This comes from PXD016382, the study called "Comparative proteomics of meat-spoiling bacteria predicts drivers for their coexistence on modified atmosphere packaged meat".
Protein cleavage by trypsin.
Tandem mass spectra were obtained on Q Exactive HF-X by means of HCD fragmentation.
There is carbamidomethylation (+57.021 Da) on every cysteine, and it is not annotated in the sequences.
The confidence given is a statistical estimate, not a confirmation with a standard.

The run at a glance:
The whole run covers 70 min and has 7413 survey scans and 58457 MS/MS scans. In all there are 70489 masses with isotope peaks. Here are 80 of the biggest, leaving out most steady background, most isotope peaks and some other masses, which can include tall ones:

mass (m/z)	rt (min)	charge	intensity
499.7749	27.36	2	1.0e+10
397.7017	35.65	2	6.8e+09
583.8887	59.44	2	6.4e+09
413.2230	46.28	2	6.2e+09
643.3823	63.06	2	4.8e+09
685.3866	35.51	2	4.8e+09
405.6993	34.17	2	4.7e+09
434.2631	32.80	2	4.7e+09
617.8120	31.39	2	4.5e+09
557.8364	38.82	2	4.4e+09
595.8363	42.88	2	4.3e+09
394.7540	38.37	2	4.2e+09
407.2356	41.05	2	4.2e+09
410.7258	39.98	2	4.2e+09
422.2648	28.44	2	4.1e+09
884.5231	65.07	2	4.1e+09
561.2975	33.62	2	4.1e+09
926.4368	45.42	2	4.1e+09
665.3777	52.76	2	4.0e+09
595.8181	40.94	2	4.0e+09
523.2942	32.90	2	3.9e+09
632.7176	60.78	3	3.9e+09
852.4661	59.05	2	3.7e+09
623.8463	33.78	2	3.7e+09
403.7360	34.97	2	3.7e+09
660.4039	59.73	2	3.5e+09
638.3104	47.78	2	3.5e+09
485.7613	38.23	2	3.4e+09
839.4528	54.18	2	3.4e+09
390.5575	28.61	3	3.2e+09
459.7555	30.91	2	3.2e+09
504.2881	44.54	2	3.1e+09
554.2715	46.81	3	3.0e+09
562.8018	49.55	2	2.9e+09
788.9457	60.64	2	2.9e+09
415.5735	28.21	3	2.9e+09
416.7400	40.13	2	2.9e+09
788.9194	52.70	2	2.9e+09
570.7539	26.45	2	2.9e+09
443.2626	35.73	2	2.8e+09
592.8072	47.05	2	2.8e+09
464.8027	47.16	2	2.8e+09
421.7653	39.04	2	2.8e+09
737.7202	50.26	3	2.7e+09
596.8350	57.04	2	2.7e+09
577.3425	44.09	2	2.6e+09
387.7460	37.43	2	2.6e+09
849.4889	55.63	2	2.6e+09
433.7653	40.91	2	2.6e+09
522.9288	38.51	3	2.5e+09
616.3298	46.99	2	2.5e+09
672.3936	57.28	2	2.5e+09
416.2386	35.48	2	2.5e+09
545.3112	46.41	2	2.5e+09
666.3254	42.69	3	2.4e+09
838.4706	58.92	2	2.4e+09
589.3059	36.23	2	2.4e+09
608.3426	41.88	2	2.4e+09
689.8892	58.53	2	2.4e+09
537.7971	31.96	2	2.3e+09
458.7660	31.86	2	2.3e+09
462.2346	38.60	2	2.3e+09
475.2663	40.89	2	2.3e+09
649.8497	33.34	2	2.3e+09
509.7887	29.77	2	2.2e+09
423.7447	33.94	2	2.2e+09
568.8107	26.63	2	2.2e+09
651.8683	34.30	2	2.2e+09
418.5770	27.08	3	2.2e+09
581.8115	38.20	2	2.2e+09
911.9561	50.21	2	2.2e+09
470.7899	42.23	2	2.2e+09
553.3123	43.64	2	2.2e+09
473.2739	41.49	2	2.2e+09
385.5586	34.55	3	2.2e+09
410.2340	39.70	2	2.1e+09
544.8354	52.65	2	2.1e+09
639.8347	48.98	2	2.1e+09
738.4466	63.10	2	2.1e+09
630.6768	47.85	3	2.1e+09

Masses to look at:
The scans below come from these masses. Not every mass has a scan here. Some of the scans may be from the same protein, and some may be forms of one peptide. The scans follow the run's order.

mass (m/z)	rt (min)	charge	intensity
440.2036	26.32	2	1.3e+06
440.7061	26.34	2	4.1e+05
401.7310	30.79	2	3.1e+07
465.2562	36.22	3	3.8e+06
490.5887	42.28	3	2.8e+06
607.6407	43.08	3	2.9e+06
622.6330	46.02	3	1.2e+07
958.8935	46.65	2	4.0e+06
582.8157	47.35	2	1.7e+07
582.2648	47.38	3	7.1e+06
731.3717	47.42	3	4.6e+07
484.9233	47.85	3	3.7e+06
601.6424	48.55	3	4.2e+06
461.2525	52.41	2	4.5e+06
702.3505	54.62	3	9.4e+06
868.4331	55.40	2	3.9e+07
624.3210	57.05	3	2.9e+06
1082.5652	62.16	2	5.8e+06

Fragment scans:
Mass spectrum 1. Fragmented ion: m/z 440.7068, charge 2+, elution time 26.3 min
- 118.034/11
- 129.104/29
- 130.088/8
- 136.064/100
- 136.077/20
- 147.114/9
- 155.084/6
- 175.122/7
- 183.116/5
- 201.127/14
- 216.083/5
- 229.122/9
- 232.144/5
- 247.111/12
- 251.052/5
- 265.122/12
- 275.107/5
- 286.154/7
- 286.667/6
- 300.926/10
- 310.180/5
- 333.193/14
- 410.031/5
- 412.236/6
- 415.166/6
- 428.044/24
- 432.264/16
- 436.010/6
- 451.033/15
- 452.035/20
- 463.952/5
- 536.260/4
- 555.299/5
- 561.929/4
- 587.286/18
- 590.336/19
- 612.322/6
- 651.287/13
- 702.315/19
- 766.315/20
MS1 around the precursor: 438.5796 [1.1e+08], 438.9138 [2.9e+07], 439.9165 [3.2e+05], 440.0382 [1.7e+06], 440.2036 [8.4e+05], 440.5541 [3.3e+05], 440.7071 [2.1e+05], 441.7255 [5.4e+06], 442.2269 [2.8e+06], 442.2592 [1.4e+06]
Rank 1: LDDDVM(ox)R at M+1 (fair)
Source protein: HD domain-containing protein (ywfO, A0A1D2L269), if the peptide is right
Fragment assignments:
y1 +R: 175.122
y4 +DVM(ox): 536.260
y5 +D: 651.287
y6 +D: 766.315
b2 +LD: 229.122
y5-CH4SO: 587.286
y6-CH4SO: 702.315
a2: 201.127

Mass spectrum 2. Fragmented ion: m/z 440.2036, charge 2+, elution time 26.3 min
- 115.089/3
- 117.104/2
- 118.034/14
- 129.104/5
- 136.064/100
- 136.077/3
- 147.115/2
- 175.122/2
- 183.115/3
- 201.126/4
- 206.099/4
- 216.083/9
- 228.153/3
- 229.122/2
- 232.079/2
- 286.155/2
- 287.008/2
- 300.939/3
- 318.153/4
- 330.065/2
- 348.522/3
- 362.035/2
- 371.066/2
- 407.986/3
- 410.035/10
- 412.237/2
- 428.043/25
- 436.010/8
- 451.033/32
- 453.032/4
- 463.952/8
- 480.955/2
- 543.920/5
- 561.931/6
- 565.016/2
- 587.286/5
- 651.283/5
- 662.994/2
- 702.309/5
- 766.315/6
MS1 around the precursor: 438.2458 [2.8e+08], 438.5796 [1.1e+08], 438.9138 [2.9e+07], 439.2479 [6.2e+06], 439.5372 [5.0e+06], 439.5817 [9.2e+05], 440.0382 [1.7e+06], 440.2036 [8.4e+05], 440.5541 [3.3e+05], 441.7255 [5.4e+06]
Rank 1: LDDDVM(ox)R (good)
Source protein: HD domain-containing protein (ywfO, A0A1D2L269)
Fragment assignments:
y1 +R: 175.122
y5: 651.283
y6 +D: 766.315
b2 +LD: 229.122
y6-CH4SO: 702.309
a2: 201.126

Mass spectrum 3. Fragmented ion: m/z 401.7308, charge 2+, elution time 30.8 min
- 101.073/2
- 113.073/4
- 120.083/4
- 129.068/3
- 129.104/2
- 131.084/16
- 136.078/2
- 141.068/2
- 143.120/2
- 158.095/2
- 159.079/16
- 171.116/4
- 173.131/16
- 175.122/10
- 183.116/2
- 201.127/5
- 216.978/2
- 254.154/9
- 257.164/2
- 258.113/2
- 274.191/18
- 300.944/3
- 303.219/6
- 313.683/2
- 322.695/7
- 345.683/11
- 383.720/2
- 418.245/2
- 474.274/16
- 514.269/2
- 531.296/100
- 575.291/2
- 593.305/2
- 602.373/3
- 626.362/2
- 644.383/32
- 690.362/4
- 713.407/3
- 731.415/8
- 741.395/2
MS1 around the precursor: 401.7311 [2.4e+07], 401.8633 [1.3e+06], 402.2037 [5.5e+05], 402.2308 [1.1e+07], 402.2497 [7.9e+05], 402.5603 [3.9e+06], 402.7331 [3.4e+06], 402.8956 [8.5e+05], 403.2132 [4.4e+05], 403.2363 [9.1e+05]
Rank 1: ASLGAEVR (firm)
Source protein: Isochorismatase (pncA, A0A1D2KRL5)
Fragment assignments:
y1 +R: 175.122
y2 +V: 274.191
y4 +AE: 474.274
y5 +G: 531.296
y6 +L: 644.383
y6^2: 322.695
y7 +S: 731.415
b2 +AS: 159.079
y1-NH3: 158.095
y2-NH3: 257.164
y5-NH3: 514.269
y7-H2O: 713.407
b2-H2O: 141.068
b3-H2O: 254.154
a2: 131.084
internal-GA-CO: 101.073
internal-GA: 129.068
internal-LG-CO: 143.120
internal-LG: 171.116
internal-SL-CO: 173.131
internal-SL-H2O: 183.116
internal-SL: 201.127
internal-GAE: 258.113

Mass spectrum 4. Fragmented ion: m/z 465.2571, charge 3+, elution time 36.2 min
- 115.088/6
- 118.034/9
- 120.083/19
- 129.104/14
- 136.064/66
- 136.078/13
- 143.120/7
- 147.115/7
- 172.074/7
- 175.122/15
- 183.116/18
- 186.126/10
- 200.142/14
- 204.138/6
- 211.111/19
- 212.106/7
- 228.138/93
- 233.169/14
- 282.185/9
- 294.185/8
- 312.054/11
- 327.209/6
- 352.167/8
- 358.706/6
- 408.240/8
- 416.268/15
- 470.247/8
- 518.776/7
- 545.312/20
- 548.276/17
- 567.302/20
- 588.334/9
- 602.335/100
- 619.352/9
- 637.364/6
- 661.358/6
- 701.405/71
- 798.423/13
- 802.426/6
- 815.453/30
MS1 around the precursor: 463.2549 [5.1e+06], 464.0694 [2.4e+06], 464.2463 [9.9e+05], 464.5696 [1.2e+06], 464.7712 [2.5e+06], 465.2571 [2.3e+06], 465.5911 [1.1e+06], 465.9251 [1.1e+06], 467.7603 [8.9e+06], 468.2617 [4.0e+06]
Rank 1: LFPPHNINGTAGR (good); else AKYEQLLSEQGK (speculative)
Source protein: Isochorismatase (pncA, A0A1D2KRL5)
Fragment assignments (top candidate):
y1 +R: 175.122
y8: 802.426
y9^2 +H: 470.247
y10^2 +P: 518.776
y11^2 +P: 567.302
a2: 233.169
Imm-F: 120.083
Probably mixed in: LNVGEQIR (2+, m/z 464.77): b2 228.138, b3 327.209, y3 416.268, y4 545.312, y5 602.335, y6 701.405, y7 815.453

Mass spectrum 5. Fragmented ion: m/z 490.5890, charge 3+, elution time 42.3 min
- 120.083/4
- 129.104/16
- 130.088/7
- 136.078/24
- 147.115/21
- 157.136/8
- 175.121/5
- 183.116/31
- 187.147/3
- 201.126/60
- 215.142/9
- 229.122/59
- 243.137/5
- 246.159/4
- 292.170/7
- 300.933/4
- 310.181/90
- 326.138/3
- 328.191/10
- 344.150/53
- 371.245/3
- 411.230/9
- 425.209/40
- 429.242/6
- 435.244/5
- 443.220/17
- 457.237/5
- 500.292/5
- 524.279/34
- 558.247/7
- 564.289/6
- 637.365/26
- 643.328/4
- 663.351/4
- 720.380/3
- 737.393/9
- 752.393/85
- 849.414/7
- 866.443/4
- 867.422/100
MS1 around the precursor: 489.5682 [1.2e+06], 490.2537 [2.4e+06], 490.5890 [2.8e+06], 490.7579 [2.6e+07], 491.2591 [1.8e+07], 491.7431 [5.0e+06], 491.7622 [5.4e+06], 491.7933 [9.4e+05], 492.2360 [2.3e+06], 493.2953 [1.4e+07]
Rank 1: FTHSLGVYEIM(ox)R at M+1 (speculative)
Source protein: HD domain-containing protein (ywfO, A0A1D2L269), if the peptide is right
Fragment assignments:
y1 +R: 175.121
y3 +IM(ox): 435.244
y4 +E: 564.289
b6: 643.328
Imm-F: 120.083
Imm-Y: 136.078

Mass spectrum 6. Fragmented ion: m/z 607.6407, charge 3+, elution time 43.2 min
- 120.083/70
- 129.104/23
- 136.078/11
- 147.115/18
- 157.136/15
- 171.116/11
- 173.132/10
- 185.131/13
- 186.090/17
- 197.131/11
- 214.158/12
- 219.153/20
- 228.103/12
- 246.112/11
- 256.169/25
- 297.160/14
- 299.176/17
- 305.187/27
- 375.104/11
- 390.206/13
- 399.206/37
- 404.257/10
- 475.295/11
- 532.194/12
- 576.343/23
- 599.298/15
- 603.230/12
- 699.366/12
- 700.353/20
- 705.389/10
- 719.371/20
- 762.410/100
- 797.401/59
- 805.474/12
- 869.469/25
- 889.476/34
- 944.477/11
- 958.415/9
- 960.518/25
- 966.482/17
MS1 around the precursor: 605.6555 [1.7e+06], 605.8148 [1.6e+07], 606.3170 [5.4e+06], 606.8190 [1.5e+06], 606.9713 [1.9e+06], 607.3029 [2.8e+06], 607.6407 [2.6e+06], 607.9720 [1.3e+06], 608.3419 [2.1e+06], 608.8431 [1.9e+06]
Rank 1: QLGM(ox)TNLTFPTAEHSR at M+2 (fair); else QLGM(ox)TN(deam)LTFPTAEHSR at M+1 (speculative)
Source protein: HD domain-containing protein (ywfO, A0A1D2L269)
Fragment assignments (top candidate):
y5: 599.298
y6 +T: 700.353
y7 +P: 797.401
y7^2: 399.206
y8 +F: 944.477
b3 +QLG: 299.176
a2: 214.158
Imm-F: 120.083

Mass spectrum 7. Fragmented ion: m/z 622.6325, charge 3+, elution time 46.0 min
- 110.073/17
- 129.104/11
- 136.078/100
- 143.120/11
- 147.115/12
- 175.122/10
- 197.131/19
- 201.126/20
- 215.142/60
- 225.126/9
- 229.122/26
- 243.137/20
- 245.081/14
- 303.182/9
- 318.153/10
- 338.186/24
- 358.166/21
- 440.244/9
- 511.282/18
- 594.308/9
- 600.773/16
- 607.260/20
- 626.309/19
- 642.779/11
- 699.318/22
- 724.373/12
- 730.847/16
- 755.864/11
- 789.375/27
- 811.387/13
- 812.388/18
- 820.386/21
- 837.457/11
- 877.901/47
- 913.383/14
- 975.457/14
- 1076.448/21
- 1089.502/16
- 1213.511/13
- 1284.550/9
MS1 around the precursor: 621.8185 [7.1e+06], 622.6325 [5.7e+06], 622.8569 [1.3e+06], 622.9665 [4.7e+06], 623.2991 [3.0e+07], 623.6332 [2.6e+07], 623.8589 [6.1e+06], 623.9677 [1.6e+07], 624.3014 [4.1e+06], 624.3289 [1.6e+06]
Rank 1: ELYGSVQNWYDAHQR (firm)
Source protein: Isochorismatase (pncA, A0A1D2KRL5)
Fragment assignments:
y1 +R: 175.122
y2 +Q: 303.182
y3 +H: 440.244
y4 +A: 511.282
y5 +D: 626.309
y6 +Y: 789.375
y7 +W: 975.457
y8 +N: 1089.502
y12^2: 730.847
y13^2 +Y: 812.388
b2 +EL: 243.137
y9-NH3^2: 600.773
b2-H2O: 225.126
a2: 215.142
Imm-H: 110.073
Imm-Y: 136.078
Probably mixed in: IDEILAHYAECNYEK (3+, m/z 623.30): y1 147.115, b2 229.122, b3 358.166, y7 913.383, y8 1076.448, y9 1213.511, y10 1284.550

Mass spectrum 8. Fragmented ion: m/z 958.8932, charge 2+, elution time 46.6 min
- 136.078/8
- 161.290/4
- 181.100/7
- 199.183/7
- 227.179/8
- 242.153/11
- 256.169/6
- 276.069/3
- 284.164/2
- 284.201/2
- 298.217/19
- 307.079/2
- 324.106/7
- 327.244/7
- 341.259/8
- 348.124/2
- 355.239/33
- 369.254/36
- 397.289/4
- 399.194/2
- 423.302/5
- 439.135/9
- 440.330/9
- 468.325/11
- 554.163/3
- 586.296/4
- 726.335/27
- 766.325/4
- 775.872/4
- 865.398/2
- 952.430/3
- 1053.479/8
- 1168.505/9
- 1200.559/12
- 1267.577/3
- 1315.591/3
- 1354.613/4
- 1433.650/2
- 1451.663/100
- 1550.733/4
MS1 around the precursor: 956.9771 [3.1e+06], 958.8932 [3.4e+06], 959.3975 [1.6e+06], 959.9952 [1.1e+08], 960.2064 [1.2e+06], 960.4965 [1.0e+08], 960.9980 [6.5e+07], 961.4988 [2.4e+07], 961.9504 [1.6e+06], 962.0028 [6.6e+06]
Rank 1: YCDYDPDTDSVFYEK (good)
Source protein: HD domain-containing protein (ywfO, A0A1D2L269)
Fragment assignments:
y4: 586.296
y10: 1200.559
y11 +D: 1315.591
b2 +YC: 324.106
b3 +D: 439.135
Imm-Y: 136.078

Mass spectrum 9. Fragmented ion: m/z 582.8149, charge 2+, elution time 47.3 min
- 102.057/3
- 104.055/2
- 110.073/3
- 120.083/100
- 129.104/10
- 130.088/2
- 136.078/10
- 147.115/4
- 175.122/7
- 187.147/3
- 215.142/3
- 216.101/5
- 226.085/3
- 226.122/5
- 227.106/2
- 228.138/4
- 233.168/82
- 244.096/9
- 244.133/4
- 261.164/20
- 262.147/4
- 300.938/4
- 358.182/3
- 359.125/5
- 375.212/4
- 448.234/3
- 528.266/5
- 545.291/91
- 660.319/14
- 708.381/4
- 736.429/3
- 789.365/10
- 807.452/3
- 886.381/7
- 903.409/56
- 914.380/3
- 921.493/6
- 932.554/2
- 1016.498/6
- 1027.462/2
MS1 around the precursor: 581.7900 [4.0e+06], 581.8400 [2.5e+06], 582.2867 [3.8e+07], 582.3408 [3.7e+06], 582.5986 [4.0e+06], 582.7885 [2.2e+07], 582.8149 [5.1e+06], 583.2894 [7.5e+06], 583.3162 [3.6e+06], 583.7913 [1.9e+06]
Rank 1: DKNVFWLDK (firm)
Source protein: Isochorismatase (pncA, A0A1D2KRL5)
Fragment assignments:
y1 +K: 147.115
y5: 708.381
y6 +V: 807.452
y7 +N: 921.493
b2 +DK: 244.133
y1-H2O: 129.104
y1-NH3: 130.088
b2-H2O: 226.122
b2-NH3: 227.106
Imm-F: 120.083
Probably mixed in: FLNEDPWSR (2+, m/z 582.29): y1 175.122, b2 261.164, y3 448.234, y4 545.291, y5 660.319, y6 789.365, y7 903.409, y8 1016.498

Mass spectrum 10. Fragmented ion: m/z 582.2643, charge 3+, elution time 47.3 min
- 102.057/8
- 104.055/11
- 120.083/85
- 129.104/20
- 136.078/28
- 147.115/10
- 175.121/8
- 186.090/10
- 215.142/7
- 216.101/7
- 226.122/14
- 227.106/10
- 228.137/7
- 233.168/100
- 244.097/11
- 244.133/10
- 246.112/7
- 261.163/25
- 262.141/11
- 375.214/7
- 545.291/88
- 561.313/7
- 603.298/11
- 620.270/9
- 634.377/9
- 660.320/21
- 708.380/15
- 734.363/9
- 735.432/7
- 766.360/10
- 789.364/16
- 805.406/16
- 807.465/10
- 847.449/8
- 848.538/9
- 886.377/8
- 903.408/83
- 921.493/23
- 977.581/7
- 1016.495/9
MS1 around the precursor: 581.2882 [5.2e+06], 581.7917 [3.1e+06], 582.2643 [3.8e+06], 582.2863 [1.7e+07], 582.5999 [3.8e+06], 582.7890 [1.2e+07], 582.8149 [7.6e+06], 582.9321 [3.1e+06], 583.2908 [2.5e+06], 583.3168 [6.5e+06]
Rank 1: MPELSEYEYGFHDK (good)
Source protein: Fe-S cluster assembly protein SufB (sufB, A0A1D2KL64)
Fragment assignments:
y1 +K: 147.115
y2 +D: 262.141
y5 +GFH: 603.298
y6 +Y: 766.360
y2-H2O: 244.133
Imm-M: 104.055
Imm-F: 120.083
Imm-Y: 136.078

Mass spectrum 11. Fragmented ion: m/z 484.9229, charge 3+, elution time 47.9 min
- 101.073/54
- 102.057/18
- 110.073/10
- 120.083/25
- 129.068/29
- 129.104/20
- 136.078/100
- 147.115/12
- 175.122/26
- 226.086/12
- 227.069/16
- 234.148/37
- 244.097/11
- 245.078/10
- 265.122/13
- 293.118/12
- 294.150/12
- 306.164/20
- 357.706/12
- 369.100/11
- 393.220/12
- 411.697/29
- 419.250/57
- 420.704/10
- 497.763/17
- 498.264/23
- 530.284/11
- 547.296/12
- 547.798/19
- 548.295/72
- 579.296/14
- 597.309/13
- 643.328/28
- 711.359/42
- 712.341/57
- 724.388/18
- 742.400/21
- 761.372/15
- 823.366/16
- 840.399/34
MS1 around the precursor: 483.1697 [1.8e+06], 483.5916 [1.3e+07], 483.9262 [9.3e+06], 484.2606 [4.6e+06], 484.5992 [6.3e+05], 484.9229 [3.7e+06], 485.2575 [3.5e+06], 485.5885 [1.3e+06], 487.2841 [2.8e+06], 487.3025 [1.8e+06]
Rank 1: FTHSLGVYEIMR (firm)
Source protein: HD domain-containing protein (ywfO, A0A1D2L269)
Fragment assignments:
y1 +R: 175.122
y2 +M: 306.164
y3 +I: 419.250
y4 +E: 548.295
y5 +Y: 711.359
b6: 643.328
b7 +V: 742.400
y4-H2O: 530.284
b7-H2O: 724.388
internal-YE-CO: 265.122
internal-YE: 293.118
Imm-E: 102.057
Imm-H: 110.073
Imm-F: 120.083
Imm-Y: 136.078

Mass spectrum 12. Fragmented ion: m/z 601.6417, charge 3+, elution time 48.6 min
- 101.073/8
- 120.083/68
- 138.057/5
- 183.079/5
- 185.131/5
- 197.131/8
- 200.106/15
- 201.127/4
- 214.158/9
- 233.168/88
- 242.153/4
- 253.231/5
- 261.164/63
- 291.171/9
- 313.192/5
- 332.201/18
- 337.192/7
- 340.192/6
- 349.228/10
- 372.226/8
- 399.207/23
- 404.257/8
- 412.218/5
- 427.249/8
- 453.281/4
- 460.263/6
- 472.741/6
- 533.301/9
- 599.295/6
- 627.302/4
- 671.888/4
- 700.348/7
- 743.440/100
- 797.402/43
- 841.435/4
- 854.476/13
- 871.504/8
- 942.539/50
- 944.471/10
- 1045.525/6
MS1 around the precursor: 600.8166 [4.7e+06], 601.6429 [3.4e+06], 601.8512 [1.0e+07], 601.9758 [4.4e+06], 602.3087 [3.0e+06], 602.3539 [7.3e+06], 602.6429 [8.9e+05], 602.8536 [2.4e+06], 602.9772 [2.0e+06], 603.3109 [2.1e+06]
Rank 1: QLGMTNLTFPTAEHSR (good)
Source protein: HD domain-containing protein (ywfO, A0A1D2L269)
Fragment assignments:
y3 +HSR: 399.207
y3^2: 200.106
y5 +AE: 599.295
y6 +T: 700.348
y7 +P: 797.402
y8 +F: 944.471
y8^2: 472.741
y9 +T: 1045.525
b2 +QL: 242.153
b6-H2O: 627.302
b8-H2O: 841.435
a1: 101.073
a2: 214.158
Imm-F: 120.083
Probably mixed in: FLAQPIELSGK (2+, m/z 601.85): b2 261.164, y3 291.171, b3 332.201, y4 404.257, b4 460.263, y5 533.301, y7 743.440, y8 871.504, y9 942.539

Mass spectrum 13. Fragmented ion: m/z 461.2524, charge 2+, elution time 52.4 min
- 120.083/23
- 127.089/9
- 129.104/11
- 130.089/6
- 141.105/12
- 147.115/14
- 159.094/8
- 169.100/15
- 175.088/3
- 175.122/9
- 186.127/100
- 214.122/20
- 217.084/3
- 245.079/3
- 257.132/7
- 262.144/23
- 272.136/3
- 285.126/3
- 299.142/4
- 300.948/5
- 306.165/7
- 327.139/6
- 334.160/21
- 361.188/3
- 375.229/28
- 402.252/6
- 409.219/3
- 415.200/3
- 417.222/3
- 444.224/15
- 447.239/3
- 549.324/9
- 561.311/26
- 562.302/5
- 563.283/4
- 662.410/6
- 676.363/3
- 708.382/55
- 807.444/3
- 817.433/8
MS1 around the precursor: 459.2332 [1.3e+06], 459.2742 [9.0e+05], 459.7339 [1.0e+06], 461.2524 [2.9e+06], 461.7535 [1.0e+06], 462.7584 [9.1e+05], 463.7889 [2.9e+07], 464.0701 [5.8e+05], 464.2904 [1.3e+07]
Rank 1: NVFWLDK (firm)
Source protein: Isochorismatase (pncA, A0A1D2KRL5)
Fragment assignments:
y1 +K: 147.115
y2 +D: 262.144
y3 +L: 375.229
y4 +W: 561.311
y5 +F: 708.382
b2 +NV: 214.122
y1-H2O: 129.104
y1-NH3: 130.089
a2: 186.127
internal-FW-CO: 306.165
internal-FW: 334.160
Imm-F: 120.083
Imm-W: 159.094

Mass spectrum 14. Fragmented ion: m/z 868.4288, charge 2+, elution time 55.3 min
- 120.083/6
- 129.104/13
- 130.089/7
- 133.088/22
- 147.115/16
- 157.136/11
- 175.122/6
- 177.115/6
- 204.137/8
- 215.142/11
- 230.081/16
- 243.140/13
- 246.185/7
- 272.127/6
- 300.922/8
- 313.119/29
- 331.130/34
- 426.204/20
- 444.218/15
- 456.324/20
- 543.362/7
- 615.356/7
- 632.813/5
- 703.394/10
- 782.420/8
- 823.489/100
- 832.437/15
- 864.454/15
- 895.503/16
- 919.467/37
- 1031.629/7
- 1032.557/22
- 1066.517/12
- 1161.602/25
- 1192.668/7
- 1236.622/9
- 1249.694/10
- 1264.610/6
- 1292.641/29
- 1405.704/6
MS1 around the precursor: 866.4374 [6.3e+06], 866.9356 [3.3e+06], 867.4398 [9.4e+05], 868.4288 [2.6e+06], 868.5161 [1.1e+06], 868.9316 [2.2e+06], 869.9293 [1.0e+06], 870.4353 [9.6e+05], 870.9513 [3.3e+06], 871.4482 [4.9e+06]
Rank 1: DNTLMELSECSPIVK (firm)
Source protein: HD domain-containing protein (ywfO, A0A1D2L269)
Fragment assignments:
y1 +K: 147.115
y2 +V: 246.185
y4 +PI: 456.324
y5 +S: 543.362
y6 +C: 703.394
y7 +E: 832.437
y8 +S: 919.467
y9 +L: 1032.557
y10 +E: 1161.602
y11 +M: 1292.641
b2 +DN: 230.081
b3 +T: 331.130
b4 +L: 444.218
y1-H2O: 129.104
y1-NH3: 130.089
b3-H2O: 313.119
b4-H2O: 426.204
internal-TL: 215.142
internal-EL: 243.140

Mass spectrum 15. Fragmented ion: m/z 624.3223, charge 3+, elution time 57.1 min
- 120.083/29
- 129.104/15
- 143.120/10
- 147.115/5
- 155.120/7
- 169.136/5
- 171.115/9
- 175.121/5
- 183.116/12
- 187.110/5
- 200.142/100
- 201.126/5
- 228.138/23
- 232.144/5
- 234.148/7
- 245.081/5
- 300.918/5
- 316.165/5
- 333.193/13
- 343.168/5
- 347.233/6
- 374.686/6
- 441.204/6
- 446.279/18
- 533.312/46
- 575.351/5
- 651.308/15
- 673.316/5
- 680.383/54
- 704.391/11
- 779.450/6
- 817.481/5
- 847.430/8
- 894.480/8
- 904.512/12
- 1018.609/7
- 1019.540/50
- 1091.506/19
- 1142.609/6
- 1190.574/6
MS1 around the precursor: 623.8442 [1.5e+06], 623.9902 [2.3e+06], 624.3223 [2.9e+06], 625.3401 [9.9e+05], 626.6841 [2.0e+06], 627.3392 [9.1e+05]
Rank 1: unidentified

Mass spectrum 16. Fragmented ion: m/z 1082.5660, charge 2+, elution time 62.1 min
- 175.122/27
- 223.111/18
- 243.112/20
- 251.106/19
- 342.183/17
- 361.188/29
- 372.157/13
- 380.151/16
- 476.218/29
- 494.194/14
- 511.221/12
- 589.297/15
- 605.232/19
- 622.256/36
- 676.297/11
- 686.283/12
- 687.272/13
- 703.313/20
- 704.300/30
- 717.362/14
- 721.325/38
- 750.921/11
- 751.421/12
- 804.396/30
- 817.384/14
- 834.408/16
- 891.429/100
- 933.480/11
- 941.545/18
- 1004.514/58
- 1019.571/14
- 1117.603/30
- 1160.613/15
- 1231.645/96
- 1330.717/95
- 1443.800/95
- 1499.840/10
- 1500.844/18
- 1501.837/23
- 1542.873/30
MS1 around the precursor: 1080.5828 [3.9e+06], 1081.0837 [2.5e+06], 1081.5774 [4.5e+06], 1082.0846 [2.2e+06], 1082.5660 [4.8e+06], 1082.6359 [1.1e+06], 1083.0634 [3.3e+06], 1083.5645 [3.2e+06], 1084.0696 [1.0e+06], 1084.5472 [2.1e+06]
Rank 1: SYENQVIVNLISSQIDADR (firm)
Source protein: HD domain-containing protein (ywfO, A0A1D2L269)
Fragment assignments:
y1 +R: 175.122
y3 +AD: 361.188
y4 +D: 476.218
y5 +I: 589.297
y6 +Q: 717.362
y7 +S: 804.396
y8 +S: 891.429
y9 +I: 1004.514
y10 +L: 1117.603
y11 +N: 1231.645
y12 +V: 1330.717
y13 +I: 1443.800
y14 +V: 1542.873
b2 +SY: 251.106
b3 +E: 380.151
b4 +N: 494.194
b5 +Q: 622.256
b6 +V: 721.325
b7 +I: 834.408
b8 +V: 933.480
b10 +NL: 1160.613
b5-NH3: 605.232
b6-H2O: 703.313
b6-NH3: 704.300
b7-NH3: 817.384
a2: 223.111
internal-NQ: 243.112
internal-NQV: 342.183
internal-ENQ: 372.157

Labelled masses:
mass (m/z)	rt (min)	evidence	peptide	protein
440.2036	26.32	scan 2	LDDDVM(ox)R	ywfO
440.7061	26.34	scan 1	LDDDVM(ox)R at M+1 (uncertain)	ywfO, if the peptide is right
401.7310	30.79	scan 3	ASLGAEVR	pncA
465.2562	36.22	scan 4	LFPPHNINGTAGR	pncA
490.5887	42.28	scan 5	FTHSLGVYEIM(ox)R at M+1 (only a guess)	ywfO, if the peptide is right
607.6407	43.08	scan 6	QLGM(ox)TNLTFPTAEHSR at M+2 (uncertain)	ywfO
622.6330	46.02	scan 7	ELYGSVQNWYDAHQR	pncA
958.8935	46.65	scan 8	YCDYDPDTDSVFYEK	ywfO
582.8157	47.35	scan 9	DKNVFWLDK	pncA
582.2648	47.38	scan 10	MPELSEYEYGFHDK	sufB
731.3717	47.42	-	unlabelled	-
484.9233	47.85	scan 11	FTHSLGVYEIMR	ywfO
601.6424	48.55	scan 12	QLGMTNLTFPTAEHSR	ywfO
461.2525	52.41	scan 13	NVFWLDK	pncA
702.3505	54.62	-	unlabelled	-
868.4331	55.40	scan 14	DNTLMELSECSPIVK	ywfO
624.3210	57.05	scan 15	unlabelled	-
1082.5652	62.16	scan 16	SYENQVIVNLISSQIDADR	ywfO

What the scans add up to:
- Scans 2, 6, 8, 11, 12, 14 and 16: 6 peptides of HD domain-containing protein (ywfO, A0A1D2L269). These scans cover residues 43-70, 157-175, 286-292, 321-335 and 380-394 of its 436 residues. Scans 1 and 5 may belong here too.
- Scans 3, 4, 7, 9 and 13: 5 peptides of Isochorismatase (pncA, A0A1D2KRL5). These scans cover residues 67-103 and 175-182 of its 182 residues.